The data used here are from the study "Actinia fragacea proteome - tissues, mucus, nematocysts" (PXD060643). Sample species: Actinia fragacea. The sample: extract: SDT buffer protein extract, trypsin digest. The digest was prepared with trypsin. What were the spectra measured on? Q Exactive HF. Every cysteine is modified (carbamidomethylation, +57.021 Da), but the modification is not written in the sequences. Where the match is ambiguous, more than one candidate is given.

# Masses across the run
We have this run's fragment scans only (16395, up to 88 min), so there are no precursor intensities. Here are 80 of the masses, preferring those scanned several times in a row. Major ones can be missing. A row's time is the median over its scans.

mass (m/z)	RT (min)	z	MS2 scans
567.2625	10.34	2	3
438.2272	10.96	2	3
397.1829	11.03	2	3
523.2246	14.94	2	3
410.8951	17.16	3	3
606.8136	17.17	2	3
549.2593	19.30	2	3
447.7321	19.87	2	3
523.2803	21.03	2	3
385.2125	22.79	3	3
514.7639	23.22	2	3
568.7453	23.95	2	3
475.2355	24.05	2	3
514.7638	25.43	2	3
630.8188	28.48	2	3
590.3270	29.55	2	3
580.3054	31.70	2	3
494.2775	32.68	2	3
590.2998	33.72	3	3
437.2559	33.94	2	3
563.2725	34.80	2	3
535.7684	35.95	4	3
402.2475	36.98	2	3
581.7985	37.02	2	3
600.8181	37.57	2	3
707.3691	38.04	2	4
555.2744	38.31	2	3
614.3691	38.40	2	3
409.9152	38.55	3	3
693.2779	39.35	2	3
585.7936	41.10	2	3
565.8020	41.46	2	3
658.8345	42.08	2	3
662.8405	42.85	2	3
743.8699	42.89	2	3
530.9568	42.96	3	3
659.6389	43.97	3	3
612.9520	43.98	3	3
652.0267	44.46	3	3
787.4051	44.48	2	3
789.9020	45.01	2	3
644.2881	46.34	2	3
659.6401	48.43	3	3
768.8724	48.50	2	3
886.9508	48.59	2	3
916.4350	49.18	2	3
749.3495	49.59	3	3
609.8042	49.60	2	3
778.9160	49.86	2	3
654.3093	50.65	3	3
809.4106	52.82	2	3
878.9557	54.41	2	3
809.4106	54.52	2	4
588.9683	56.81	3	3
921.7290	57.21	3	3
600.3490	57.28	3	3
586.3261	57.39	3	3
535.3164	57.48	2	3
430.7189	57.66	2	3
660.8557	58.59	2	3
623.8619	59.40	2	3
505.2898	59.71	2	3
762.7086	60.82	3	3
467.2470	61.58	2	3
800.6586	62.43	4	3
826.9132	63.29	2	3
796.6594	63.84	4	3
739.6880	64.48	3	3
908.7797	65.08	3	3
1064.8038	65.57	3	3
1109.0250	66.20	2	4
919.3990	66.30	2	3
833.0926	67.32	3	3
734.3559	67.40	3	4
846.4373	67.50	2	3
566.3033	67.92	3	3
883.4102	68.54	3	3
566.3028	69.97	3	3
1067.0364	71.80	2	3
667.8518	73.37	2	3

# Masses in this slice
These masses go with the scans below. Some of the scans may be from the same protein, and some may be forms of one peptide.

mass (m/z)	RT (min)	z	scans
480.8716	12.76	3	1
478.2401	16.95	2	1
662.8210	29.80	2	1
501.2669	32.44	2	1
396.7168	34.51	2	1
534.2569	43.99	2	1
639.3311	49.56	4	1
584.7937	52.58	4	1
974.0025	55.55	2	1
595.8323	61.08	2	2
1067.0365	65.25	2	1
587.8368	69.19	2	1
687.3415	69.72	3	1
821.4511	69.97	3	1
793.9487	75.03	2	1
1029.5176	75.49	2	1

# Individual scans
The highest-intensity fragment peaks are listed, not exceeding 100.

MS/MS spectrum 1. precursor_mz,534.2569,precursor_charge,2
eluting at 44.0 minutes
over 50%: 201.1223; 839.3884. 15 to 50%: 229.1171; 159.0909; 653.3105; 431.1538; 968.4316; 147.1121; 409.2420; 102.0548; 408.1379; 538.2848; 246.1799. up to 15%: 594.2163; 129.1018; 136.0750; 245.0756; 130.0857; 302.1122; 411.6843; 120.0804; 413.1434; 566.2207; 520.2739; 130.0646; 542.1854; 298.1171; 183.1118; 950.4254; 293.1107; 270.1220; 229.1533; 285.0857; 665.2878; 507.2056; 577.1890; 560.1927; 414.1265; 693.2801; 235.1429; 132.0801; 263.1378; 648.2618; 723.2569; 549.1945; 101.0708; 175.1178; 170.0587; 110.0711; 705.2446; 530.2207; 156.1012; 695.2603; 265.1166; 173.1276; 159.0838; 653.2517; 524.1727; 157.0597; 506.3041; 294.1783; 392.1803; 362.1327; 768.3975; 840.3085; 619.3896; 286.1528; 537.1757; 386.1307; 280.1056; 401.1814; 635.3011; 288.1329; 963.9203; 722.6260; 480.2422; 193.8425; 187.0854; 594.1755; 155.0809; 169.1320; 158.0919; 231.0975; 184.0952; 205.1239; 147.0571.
Top hit: VEWDEYVK
Certainty: confident, 99%
Protein: Reticulocalbin-3 (LOC116294961, A0A6P8HQ76, Actinia tenebrosa)
Fragment matches:
- a2, 201.1223
- y6, 839.3884
- b2, 229.1171
- imm. W, 159.0909
- y5, 653.3105
- internal-EWD, 431.1538
- y7, 968.4316
- y1, 147.1121
- y3, 409.2420
- imm. E, 102.0548
- internal-DEY, 408.1379
- y4, 538.2848
- y2, 246.1799
- internal-WDEY, 594.2163
- y1-H2O, 129.1018
- imm. Y, 136.0750
- internal-DE, 245.0756
- y1-NH3, 130.0857
- internal-WD, 302.1122
- y6-NH3 2+, 411.6843
- internal-EWD-H2O, 413.1434
- y4-H2O, 520.2739
- y7-H2O, 950.4254
- internal-EY, 293.1107
- y2-NH3, 229.1533
- internal-DEYV, 507.2056
- internal-EWDE, 560.1927
- internal-YV-CO, 235.1429
- internal-YV, 263.1378
- b4, 530.2207
- internal-EY-CO, 265.1166
- internal-EYV, 392.1803
- y5-H2O, 635.3011

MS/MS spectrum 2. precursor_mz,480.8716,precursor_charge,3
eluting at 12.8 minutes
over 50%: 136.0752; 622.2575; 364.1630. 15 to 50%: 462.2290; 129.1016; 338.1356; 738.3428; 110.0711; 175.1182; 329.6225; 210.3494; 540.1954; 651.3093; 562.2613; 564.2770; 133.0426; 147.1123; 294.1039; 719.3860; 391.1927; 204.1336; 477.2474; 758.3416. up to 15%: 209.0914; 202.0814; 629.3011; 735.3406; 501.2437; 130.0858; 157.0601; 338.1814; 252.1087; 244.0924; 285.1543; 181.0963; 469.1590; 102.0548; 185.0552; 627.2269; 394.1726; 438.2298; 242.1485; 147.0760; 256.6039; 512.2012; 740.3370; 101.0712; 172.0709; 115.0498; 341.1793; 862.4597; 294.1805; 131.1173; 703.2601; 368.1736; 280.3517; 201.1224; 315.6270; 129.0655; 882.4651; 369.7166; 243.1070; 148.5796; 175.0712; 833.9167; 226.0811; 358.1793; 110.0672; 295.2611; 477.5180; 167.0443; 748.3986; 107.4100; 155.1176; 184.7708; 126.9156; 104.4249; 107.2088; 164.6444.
Top hit: GCHNAYSSSICGK
Certainty: confident, 99%
Protein: U-actitoxin-Avd8d-like (LOC116289063, A0A6P8H612, Actinia tenebrosa)
Fragment matches:
- imm. Y, 136.0752
- y3, 364.1630
- y1-H2O, 129.1016
- internal-YSS, 338.1356
- y7, 738.3428
- imm. H, 110.0711
- b5, 540.1954
- y6, 651.3093
- y5, 564.2770
- imm. C(cam), 133.0426
- y1, 147.1123
- y2, 204.1336
- y4, 477.2474
- y1-NH3, 130.0858
- b4, 469.1590
- a5, 512.2012
- b6, 703.2601
- b4-H2O 2+, 226.0811

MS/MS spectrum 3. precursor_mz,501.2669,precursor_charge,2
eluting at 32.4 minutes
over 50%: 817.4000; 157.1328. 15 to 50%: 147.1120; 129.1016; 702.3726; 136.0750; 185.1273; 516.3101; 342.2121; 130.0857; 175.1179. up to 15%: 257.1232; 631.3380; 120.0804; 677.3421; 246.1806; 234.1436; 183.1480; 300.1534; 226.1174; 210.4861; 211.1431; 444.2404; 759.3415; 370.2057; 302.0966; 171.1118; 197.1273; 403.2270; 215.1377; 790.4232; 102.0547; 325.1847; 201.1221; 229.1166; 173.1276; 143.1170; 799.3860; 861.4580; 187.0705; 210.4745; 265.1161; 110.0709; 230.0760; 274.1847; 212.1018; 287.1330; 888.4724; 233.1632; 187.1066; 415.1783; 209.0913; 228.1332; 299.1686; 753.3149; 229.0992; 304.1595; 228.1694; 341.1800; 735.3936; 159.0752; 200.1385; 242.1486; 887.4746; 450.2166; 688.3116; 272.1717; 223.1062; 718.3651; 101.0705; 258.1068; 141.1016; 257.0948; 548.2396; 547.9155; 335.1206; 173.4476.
Top hit: AIDADLVER
Certainty: confident, 99%
Protein: Uncharacterized protein LOC116295926 (LOC116295926, A0A6P8I4M2, Actinia tenebrosa)
Fragment matches:
- y7, 817.4000
- a2, 157.1328
- y6, 702.3726
- b2, 185.1273
- y4, 516.3101
- y1, 175.1179
- y5, 631.3380
- b3, 300.1534
- internal-DAD, 302.0966
- y3, 403.2270
- imm. E, 102.0547
- internal-ID-CO, 201.1221
- internal-ID, 229.1166
- y7-H2O, 799.3860
- internal-DA, 187.0705
- y2-NH3, 287.1330
- internal-IDAD, 415.1783
- y2, 304.1595
- internal-DA-CO, 159.0752

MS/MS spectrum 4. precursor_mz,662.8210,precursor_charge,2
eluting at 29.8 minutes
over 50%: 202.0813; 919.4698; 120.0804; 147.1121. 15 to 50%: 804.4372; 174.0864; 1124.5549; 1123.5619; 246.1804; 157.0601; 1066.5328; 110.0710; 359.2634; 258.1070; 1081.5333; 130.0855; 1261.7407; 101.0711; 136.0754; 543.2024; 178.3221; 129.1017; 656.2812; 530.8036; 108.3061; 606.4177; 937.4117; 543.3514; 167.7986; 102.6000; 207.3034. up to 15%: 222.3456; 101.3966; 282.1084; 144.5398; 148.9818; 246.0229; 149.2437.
Top hit: NSGFDSQETIVK
Certainty: confident, 99%
Protein: T-complex protein 1 subunit zeta-like (LOC116290380, A0A6P8HKX7, Actinia tenebrosa)
Fragment matches:
- b2, 202.0813
- y8, 919.4698
- imm. F, 120.0804
- y1, 147.1121
- y7, 804.4372
- a2, 174.0864
- y10, 1123.5619
- y2, 246.1804
- y9, 1066.5328
- y3, 359.2634
- internal-QE, 258.1070
- y1-NH3, 130.0855
- imm. Q, 101.0711
- y1-H2O, 129.1017

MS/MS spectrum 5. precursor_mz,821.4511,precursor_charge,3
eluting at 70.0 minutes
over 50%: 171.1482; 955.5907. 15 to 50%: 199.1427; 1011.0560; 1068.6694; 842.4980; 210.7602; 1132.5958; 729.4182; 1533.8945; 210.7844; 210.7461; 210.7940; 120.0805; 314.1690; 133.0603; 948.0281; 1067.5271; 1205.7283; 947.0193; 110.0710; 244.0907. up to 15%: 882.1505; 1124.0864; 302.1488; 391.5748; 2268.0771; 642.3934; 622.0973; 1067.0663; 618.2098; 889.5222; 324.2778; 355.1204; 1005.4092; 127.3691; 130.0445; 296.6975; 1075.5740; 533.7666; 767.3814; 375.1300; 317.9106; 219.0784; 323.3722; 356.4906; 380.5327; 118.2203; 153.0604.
Top hit: VVDQGADMILTNHILLSPVIASR
Certainty: confident, 99%
Protein: Uncharacterized protein LOC116295926 (LOC116295926, A0A6P8I4M2, Actinia tenebrosa)
Fragment matches:
- a2, 171.1482
- y9, 955.5907
- b2, 199.1427
- y19 2+, 1011.0560
- y10, 1068.6694
- y8, 842.4980
- y21 2+, 1132.5958
- y7, 729.4182
- y14, 1533.8945
- b3, 314.1690
- y11, 1205.7283
- y17 2+, 947.0193
- imm. H, 110.0710
- internal-DQ, 244.0907
- y21-NH3 2+, 1124.0864
- y6, 642.3934
- y16 2+, 889.5222
- internal-GADM, 375.1300

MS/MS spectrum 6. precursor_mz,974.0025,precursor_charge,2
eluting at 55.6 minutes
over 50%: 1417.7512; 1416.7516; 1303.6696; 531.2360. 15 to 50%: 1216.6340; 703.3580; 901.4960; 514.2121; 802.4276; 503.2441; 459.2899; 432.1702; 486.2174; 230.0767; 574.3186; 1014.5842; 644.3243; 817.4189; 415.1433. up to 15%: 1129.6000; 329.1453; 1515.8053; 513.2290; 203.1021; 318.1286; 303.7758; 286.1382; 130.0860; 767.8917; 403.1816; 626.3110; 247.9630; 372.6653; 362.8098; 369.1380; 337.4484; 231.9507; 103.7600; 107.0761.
Top hit: TTDNVLSSDIVVEDQIAK
Certainty: confident, 99%
Protein: Voltage-dependent anion-selective channel protein 2-like (LOC116298539, A0A6P8ICS7, Actinia tenebrosa)
Fragment matches:
- y13 M+1, 1417.7512
- y13, 1416.7516
- y12, 1303.6696
- b5, 531.2360
- y11, 1216.6340
- y6, 703.3580
- y8, 901.4960
- b5-NH3, 514.2121
- y7, 802.4276
- a5, 503.2441
- y4, 459.2899
- b4, 432.1702
- internal-EDQI, 486.2174
- internal-DN, 230.0767
- y5, 574.3186
- y9, 1014.5842
- b6, 644.3243
- b4-NH3, 415.1433
- y10, 1129.6000
- internal-DNV, 329.1453
- y14, 1515.8053
- b5-H2O, 513.2290
- b2, 203.1021
- b3, 318.1286
- y1-NH3, 130.0860
- internal-LSSD, 403.1816
- b6-H2O, 626.3110

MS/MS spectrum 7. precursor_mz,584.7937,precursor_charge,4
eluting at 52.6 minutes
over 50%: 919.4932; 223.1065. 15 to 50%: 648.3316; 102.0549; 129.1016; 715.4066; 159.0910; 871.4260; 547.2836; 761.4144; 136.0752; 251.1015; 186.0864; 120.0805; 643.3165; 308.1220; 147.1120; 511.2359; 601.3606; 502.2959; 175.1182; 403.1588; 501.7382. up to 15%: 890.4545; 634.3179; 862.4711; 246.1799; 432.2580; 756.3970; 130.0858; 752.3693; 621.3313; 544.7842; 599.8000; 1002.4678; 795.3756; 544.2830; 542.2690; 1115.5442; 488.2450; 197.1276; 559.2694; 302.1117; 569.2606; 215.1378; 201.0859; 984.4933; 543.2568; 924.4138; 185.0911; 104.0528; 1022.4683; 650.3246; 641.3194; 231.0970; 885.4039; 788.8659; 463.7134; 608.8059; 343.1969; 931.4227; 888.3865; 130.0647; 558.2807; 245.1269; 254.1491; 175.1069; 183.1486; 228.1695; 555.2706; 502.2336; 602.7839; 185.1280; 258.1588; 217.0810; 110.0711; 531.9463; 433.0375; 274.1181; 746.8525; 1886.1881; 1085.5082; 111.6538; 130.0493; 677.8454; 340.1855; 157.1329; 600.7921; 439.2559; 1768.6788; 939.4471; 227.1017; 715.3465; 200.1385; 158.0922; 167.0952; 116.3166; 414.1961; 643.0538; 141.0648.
Top hit: KVDTDKDEAITTEELTDWVK
Certainty: confident, 99%
Protein: Reticulocalbin-3 (LOC116294961, A0A6P8HQ76, Actinia tenebrosa)
Fragment matches:
- y5, 648.3316
- imm. E, 102.0549
- y1-H2O, 129.1016
- imm. W, 159.0910
- y4, 547.2836
- y6, 761.4144
- y1, 147.1120
- internal-TDW, 403.1588
- b9 2+, 501.7382
- y7, 890.4545
- y2, 246.1799
- y3, 432.2580
- y1-NH3, 130.0858
- b11-H2O 2+, 599.8000
- b9, 1002.4678
- b10, 1115.5442
- b5, 559.2694
- b12-H2O 2+, 650.3246
- b11 2+, 608.8059
- b3, 343.1969
- b8, 931.4227
- b10 2+, 558.2807
- b2, 228.1695
- y10-NH3 2+, 602.7839

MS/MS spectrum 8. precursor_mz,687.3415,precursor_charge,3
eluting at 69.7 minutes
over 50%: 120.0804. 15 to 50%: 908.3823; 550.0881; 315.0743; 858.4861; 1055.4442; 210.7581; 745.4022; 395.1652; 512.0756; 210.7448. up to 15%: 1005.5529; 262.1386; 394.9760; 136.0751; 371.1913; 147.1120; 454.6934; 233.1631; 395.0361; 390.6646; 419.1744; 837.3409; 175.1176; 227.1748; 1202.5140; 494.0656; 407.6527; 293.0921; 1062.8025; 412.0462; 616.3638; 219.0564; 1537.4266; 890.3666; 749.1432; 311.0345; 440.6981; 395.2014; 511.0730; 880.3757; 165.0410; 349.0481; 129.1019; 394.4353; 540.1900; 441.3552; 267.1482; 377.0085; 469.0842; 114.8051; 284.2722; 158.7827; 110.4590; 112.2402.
Top hit: PGGSHGTADGAFFIEQLLDK
Certainty: fairly confident, 90%
Protein: Uncharacterized protein LOC116295926 (LOC116295926, A0A6P8I4M2, Actinia tenebrosa)
Fragment matches:
- imm. F, 120.0804
- b11, 908.3823
- y7, 858.4861
- b12, 1055.4442
- y6, 745.4022
- y8, 1005.5529
- y2, 262.1386
- internal-IEQ, 371.1913
- y1, 147.1120
- b11 2+, 454.6934
- b9 2+, 390.6646
- b10 2+, 419.1744
- b10, 837.3409
- internal-LL, 227.1748
- b13, 1202.5140
- y5, 616.3638
- b11-H2O, 890.3666
- y1-H2O, 129.1019

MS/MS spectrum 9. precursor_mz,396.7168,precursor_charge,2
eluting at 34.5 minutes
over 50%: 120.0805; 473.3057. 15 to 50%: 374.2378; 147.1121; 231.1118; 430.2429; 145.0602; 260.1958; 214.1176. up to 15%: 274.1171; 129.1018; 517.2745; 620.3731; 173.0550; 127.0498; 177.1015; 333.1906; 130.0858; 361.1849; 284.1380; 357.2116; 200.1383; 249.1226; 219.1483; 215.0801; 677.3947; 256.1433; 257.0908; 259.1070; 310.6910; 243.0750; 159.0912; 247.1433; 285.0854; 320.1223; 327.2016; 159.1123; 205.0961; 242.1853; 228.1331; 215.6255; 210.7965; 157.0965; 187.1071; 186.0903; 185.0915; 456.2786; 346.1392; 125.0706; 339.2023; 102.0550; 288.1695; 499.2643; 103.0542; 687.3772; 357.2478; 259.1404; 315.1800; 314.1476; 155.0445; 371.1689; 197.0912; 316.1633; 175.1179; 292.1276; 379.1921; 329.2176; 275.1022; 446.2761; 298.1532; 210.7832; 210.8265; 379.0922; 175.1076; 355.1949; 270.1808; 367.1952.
Top hit: DGFVNLK
Certainty: confident, 99%
Protein: Reticulocalbin-3 (LOC116294961, A0A6P8HQ76, Actinia tenebrosa)
Fragment matches:
- imm. F, 120.0805
- y4, 473.3057
- y3, 374.2378
- y1, 147.1121
- a2, 145.0602
- y2, 260.1958
- internal-VN, 214.1176
- y1-H2O, 129.1018
- y5, 620.3731
- b2, 173.0550
- internal-GF-CO, 177.1015
- y1-NH3, 130.0858
- internal-FVN, 361.1849
- y3-NH3, 357.2116
- internal-NL-CO, 200.1383
- internal-FV-CO, 219.1483
- y6, 677.3947
- y5 2+, 310.6910
- internal-FV, 247.1433
- b3, 320.1223
- internal-VNL, 327.2016
- internal-GF, 205.0961
- y2-H2O, 242.1853
- internal-NL, 228.1331
- y4-NH3, 456.2786
- y6 2+, 339.2023
- b2-H2O, 155.0445
- a3, 292.1276

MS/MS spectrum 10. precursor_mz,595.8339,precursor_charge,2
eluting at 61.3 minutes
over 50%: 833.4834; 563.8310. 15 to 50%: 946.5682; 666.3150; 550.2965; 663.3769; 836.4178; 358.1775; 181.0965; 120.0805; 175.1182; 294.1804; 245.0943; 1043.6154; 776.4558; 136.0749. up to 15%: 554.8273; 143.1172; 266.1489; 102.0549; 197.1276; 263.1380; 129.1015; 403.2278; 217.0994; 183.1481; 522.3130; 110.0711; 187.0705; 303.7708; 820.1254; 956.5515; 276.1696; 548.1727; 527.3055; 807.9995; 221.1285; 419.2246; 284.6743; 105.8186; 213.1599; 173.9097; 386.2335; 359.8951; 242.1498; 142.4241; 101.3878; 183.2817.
Top hit: M(+15.99)PLGLLFVER
Certainty: confident, 99%
Protein: Neprilysin-like (LOC116290885, A0A6P8HBR9, Actinia tenebrosa)
Fragment matches:
- y7, 833.4834
- p-CH4SO 2+, 563.8310
- y8, 946.5682
- y4, 550.2965
- y5, 663.3769
- b3, 358.1775
- b2-CH4SO, 181.0965
- imm. F, 120.0805
- y1, 175.1182
- b3-CH4SO, 294.1804
- b2, 245.0943
- y9, 1043.6154
- y6, 776.4558
- imm. E, 102.0549
- y3, 403.2278
- a2, 217.0994
- y9 2+, 522.3130

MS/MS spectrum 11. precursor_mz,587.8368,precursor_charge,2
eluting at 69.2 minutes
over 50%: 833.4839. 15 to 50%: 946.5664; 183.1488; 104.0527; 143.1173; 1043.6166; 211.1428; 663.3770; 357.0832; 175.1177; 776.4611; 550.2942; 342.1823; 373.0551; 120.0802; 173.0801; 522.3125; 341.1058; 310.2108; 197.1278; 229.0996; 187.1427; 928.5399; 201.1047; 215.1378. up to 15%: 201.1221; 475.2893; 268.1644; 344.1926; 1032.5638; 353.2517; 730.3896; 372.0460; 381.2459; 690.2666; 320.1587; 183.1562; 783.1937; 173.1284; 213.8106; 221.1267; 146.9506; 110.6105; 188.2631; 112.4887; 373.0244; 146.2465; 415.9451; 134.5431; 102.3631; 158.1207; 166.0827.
Against scan 10, the neutral mass is about 15.99 Da lighter. Shared peaks include scan 10's y1, y4, y5, y6, y7, y8, y9 and y9 2+. Shifted by that mass: scan 10's b2 to 229.0996, b3 to 342.1823.
Top hit: MPLGLLFVER
Certainty: confident, 99%
Protein: Neprilysin-like (LOC116290885, A0A6P8HBR9, Actinia tenebrosa)
Fragment matches:
- y7, 833.4839
- y8, 946.5664
- internal-PL-CO, 183.1488
- imm. M, 104.0527
- y9, 1043.6166
- internal-PL, 211.1428
- y5, 663.3770
- y1, 175.1177
- y6, 776.4611
- y4, 550.2942
- b3, 342.1823
- imm. F, 120.0802
- y9 2+, 522.3125
- b2, 229.0996
- a2, 201.1047
- internal-PLG, 268.1644
- internal-PLGL, 381.2459

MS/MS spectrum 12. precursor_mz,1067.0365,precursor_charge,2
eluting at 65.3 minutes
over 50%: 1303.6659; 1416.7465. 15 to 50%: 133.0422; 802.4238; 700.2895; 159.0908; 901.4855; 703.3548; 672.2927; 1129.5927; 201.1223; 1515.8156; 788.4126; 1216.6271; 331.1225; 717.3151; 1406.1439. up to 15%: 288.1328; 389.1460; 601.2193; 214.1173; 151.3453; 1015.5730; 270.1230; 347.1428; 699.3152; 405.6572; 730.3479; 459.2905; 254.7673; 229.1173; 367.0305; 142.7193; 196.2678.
Relative to scan 6, this peptide measures about 186.07 Da heavier. Recurring here: scan 6's y6, y7, y8, y10, y11, y12, y13 and y14. Shifted by that mass: that scan's b5 to 717.3151 (b6 here).
Top hit: WTTDNVLSSDIVVEDQIAK
Certainty: confident, 99%
Protein: Voltage-dependent anion-selective channel protein 2-like (LOC116298539, A0A6P8ICS7, Actinia tenebrosa)
Fragment matches:
- y12, 1303.6659
- y13, 1416.7465
- y7, 802.4238
- b6-NH3, 700.2895
- imm. W, 159.0908
- y8, 901.4855
- y6, 703.3548
- y10, 1129.5927
- y2-NH3, 201.1223
- y14, 1515.8156
- y11, 1216.6271
- internal-TDN, 331.1225
- b6, 717.3151
- b2, 288.1328
- b5-NH3, 601.2193
- internal-NV, 214.1173
- b2-H2O, 270.1230
- y4, 459.2905
- internal-DI, 229.1173

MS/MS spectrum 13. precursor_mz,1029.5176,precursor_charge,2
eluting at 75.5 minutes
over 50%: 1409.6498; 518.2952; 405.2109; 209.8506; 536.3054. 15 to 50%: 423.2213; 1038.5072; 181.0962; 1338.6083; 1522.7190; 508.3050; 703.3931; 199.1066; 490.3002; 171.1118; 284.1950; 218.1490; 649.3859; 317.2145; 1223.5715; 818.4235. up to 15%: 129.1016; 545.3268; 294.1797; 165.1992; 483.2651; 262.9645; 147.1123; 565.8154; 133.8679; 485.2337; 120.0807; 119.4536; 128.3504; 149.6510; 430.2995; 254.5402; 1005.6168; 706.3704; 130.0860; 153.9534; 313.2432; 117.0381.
Top hit: (-17.03)-QLPTIIADNAGYDSADLVAK
Certainty: fairly confident, 90%
Protein: T-complex protein 1 subunit beta (LOC116289398, A0A6P8HHW9, Actinia tenebrosa)
Fragment matches:
- y14, 1409.6498
- b5-H2O, 518.2952
- b4-H2O, 405.2109
- b5, 536.3054
- b4, 423.2213
- y10, 1038.5072
- internal-PT-H2O, 181.0962
- y13, 1338.6083
- y15, 1522.7190
- y7, 703.3931
- internal-PT, 199.1066
- internal-VA, 171.1118
- internal-LVA, 284.1950
- y2, 218.1490
- b6, 649.3859
- y3, 317.2145
- y12, 1223.5715
- y8, 818.4235
- y1-H2O, 129.1016
- y5, 545.3268
- a3, 294.1797
- y1, 147.1123
- y4, 430.2995
- y1-NH3, 130.0860

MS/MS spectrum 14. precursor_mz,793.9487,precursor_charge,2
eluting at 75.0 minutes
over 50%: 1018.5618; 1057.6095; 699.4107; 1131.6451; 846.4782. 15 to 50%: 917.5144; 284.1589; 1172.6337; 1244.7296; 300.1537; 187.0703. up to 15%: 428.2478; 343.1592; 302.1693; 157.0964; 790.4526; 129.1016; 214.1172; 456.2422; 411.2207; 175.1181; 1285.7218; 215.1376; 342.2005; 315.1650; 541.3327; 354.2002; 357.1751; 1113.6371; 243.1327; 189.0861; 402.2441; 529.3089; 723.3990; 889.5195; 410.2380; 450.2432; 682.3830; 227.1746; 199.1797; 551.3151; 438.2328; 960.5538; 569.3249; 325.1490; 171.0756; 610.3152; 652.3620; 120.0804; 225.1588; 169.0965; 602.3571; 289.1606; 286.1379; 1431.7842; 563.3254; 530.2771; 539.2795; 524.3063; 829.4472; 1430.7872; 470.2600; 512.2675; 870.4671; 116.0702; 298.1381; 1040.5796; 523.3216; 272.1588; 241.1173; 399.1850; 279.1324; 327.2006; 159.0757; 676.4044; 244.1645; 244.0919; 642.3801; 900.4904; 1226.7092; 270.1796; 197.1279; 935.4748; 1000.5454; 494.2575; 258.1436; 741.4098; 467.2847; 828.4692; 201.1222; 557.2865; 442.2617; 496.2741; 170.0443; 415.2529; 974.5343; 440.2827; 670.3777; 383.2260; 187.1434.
Top hit: GVGELLTAFPSILNR
Certainty: confident, 99%
Protein: Uncharacterized protein LOC116295926 (LOC116295926, A0A6P8I4M2, Actinia tenebrosa)
Fragment matches:
- y9, 1018.5618
- y6, 699.4107
- y10, 1131.6451
- y7, 846.4782
- y8, 917.5144
- y11, 1244.7296
- internal-GEL, 300.1537
- internal-GE, 187.0703
- a5, 428.2478
- b4, 343.1592
- b2, 157.0964
- a2, 129.1016
- b3, 214.1172
- b5, 456.2422
- y1, 175.1181
- internal-LT, 215.1376
- a4, 315.1650
- a6, 541.3327
- y10-H2O, 1113.6371
- internal-EL, 243.1327
- y3, 402.2441
- b8-H2O, 723.3990
- y6-NH3, 682.3830
- internal-LL, 227.1746
- internal-LL-CO, 199.1797
- b6-H2O, 551.3151
- b5-H2O, 438.2328
- b6, 569.3249
- b4-H2O, 325.1490
- b7-H2O, 652.3620
- imm. F, 120.0804
- y5, 602.3571
- y2, 289.1606
- internal-VGE, 286.1379
- y13 M+1, 1431.7842
- y7-NH3, 829.4472
- y13, 1430.7872
- b9-H2O, 870.4671
- internal-GE-CO, 159.0757
- a7, 642.3801
- y8-NH3, 900.4904
- y11-H2O, 1226.7092
- internal-LT-H2O, 197.1279
- y9-H2O, 1000.5454
- b8, 741.4098
- y7-H2O, 828.4692
- internal-SI, 201.1222
- b7, 670.3777
- internal-LT-CO, 187.1434

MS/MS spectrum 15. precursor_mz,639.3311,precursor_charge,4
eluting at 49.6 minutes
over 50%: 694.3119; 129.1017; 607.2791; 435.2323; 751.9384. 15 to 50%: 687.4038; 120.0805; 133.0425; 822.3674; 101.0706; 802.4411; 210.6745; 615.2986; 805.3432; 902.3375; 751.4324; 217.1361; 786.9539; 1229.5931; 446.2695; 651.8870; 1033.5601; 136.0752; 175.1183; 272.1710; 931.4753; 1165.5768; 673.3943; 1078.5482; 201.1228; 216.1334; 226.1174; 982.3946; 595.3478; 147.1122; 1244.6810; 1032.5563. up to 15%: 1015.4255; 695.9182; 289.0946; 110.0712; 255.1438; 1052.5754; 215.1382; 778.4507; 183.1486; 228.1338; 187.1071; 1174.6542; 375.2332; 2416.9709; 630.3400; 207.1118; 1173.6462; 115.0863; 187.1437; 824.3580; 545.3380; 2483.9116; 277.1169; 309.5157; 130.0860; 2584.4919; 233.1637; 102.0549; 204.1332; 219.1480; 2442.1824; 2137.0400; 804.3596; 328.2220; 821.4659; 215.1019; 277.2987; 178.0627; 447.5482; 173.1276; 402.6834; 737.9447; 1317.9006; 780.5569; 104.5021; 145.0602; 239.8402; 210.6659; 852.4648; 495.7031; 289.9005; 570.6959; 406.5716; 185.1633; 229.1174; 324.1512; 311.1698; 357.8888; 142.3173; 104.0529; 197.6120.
Top hit: LSKPILTGLHEIAQACQSGDYPR
Certainty: confident, 99%
Protein: Protein transport protein Sec31A (LOC116289901, A0A6P8HC51, Actinia tenebrosa)
Fragment matches:
- y6, 694.3119
- y5, 607.2791
- y3, 435.2323
- b14 2+ M+1, 751.9384
- b13 2+, 687.4038
- imm. C(cam), 133.0425
- y7, 822.3674
- imm. Q, 101.0706
- y7-NH3, 805.3432
- b14 2+, 751.4324
- b15 2+, 786.9539
- b12 2+, 651.8870
- imm. Y, 136.0752
- y1, 175.1183
- y2, 272.1710
- b2, 201.1228
- y8, 982.3946
- b11 2+, 595.3478
- imm. H, 110.0712
- y2-NH3, 255.1438
- b15-NH3 2+, 778.4507
- imm. E, 102.0549
- y7-H2O, 804.3596
- internal-ILT, 328.2220
- a2, 173.1276
- y7-H2O 2+, 402.6834

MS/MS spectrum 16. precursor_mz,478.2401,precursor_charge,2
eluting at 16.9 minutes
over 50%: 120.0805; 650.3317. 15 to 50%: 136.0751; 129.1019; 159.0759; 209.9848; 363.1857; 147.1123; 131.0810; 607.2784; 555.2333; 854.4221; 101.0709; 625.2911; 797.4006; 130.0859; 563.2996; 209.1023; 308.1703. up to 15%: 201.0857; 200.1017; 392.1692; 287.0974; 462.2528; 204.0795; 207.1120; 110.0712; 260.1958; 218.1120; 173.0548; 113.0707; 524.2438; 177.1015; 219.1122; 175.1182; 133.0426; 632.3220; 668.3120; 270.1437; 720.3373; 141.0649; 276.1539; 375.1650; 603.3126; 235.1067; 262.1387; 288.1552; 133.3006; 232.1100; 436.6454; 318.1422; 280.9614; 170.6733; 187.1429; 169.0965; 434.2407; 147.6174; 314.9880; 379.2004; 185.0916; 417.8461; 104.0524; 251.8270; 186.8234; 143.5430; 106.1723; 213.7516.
Top hit: TGFSTVSEK
Certainty: confident, 99%
Protein: Neprilysin-like (LOC116290885, A0A6P8HBR9, Actinia tenebrosa)
Fragment matches:
- imm. F, 120.0805
- y6, 650.3317
- y1-H2O, 129.1019
- b2, 159.0759
- y3, 363.1857
- y1, 147.1123
- a2, 131.0810
- y8, 854.4221
- y7, 797.4006
- y1-NH3, 130.0859
- y5, 563.2996
- y4, 462.2528
- internal-FS-CO, 207.1120
- y6-H2O, 632.3220
- internal-STV-H2O, 270.1437
- b2-H2O, 141.0649
- y2, 276.1539
- b4-H2O, 375.1650
- internal-FS, 235.1067
- internal-STV, 288.1552

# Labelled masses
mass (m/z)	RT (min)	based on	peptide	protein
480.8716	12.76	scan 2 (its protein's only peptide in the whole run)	GCHNAYSSSICGK	U-actitoxin-Avd8d-like (A0A6P8H612) (rests on one peptide)
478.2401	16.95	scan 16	TGFSTVSEK	Neprilysin-like (A0A6P8HBR9)
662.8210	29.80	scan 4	NSGFDSQETIVK	T-complex protein 1 subunit zeta-like (A0A6P8HKX7)
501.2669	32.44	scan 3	AIDADLVER	Uncharacterized protein LOC116295926 (A0A6P8I4M2)
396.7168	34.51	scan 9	DGFVNLK	Reticulocalbin-3 (A0A6P8HQ76)
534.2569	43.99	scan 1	VEWDEYVK	Reticulocalbin-3 (A0A6P8HQ76)
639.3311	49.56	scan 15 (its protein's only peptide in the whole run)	LSKPILTGLHEIAQACQSGDYPR	Protein transport protein Sec31A (A0A6P8HC51) (rests on one peptide)
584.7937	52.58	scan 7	KVDTDKDEAITTEELTDWVK	Reticulocalbin-3 (A0A6P8HQ76)
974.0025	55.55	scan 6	TTDNVLSSDIVVEDQIAK	Voltage-dependent anion-selective channel protein 2-like (A0A6P8ICS7)
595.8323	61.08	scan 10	M(+15.99)PLGLLFVER	Neprilysin-like (A0A6P8HBR9)
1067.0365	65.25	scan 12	WTTDNVLSSDIVVEDQIAK	Voltage-dependent anion-selective channel protein 2-like (A0A6P8ICS7)
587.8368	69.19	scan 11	MPLGLLFVER	Neprilysin-like (A0A6P8HBR9)
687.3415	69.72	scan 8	PGGSHGTADGAFFIEQLLDK	Uncharacterized protein LOC116295926 (A0A6P8I4M2)
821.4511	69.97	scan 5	VVDQGADMILTNHILLSPVIASR	Uncharacterized protein LOC116295926 (A0A6P8I4M2)
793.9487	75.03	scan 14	GVGELLTAFPSILNR	Uncharacterized protein LOC116295926 (A0A6P8I4M2)
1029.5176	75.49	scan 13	(-17.03)-QLPTIIADNAGYDSADLVAK	T-complex protein 1 subunit beta (A0A6P8HHW9)

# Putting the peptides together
- Scans 1, 7 and 9: 3 peptides of Reticulocalbin-3 (LOC116294961, A0A6P8HQ76, Actinia tenebrosa). These scans cover residues 80-99, 125-132 and 201-207 of its 310 residues.
- Scans 3, 5, 8 and 14: 4 peptides of Uncharacterized protein LOC116295926 (LOC116295926, A0A6P8I4M2, Actinia tenebrosa). These scans cover residues 118-140, 283-291, 313-327 and 468-487 of its 539 residues.
- Scans 6 and 12: 2 peptides of Voltage-dependent anion-selective channel protein 2-like (LOC116298539, A0A6P8ICS7, Actinia tenebrosa). These scans cover residues 76-94 of its 284 residues.
- Scans 10, 11 and 16: 2 peptides of Neprilysin-like (LOC116290885, A0A6P8HBR9, Actinia tenebrosa). These scans cover residues 121-129 and 439-448 of its 763 residues.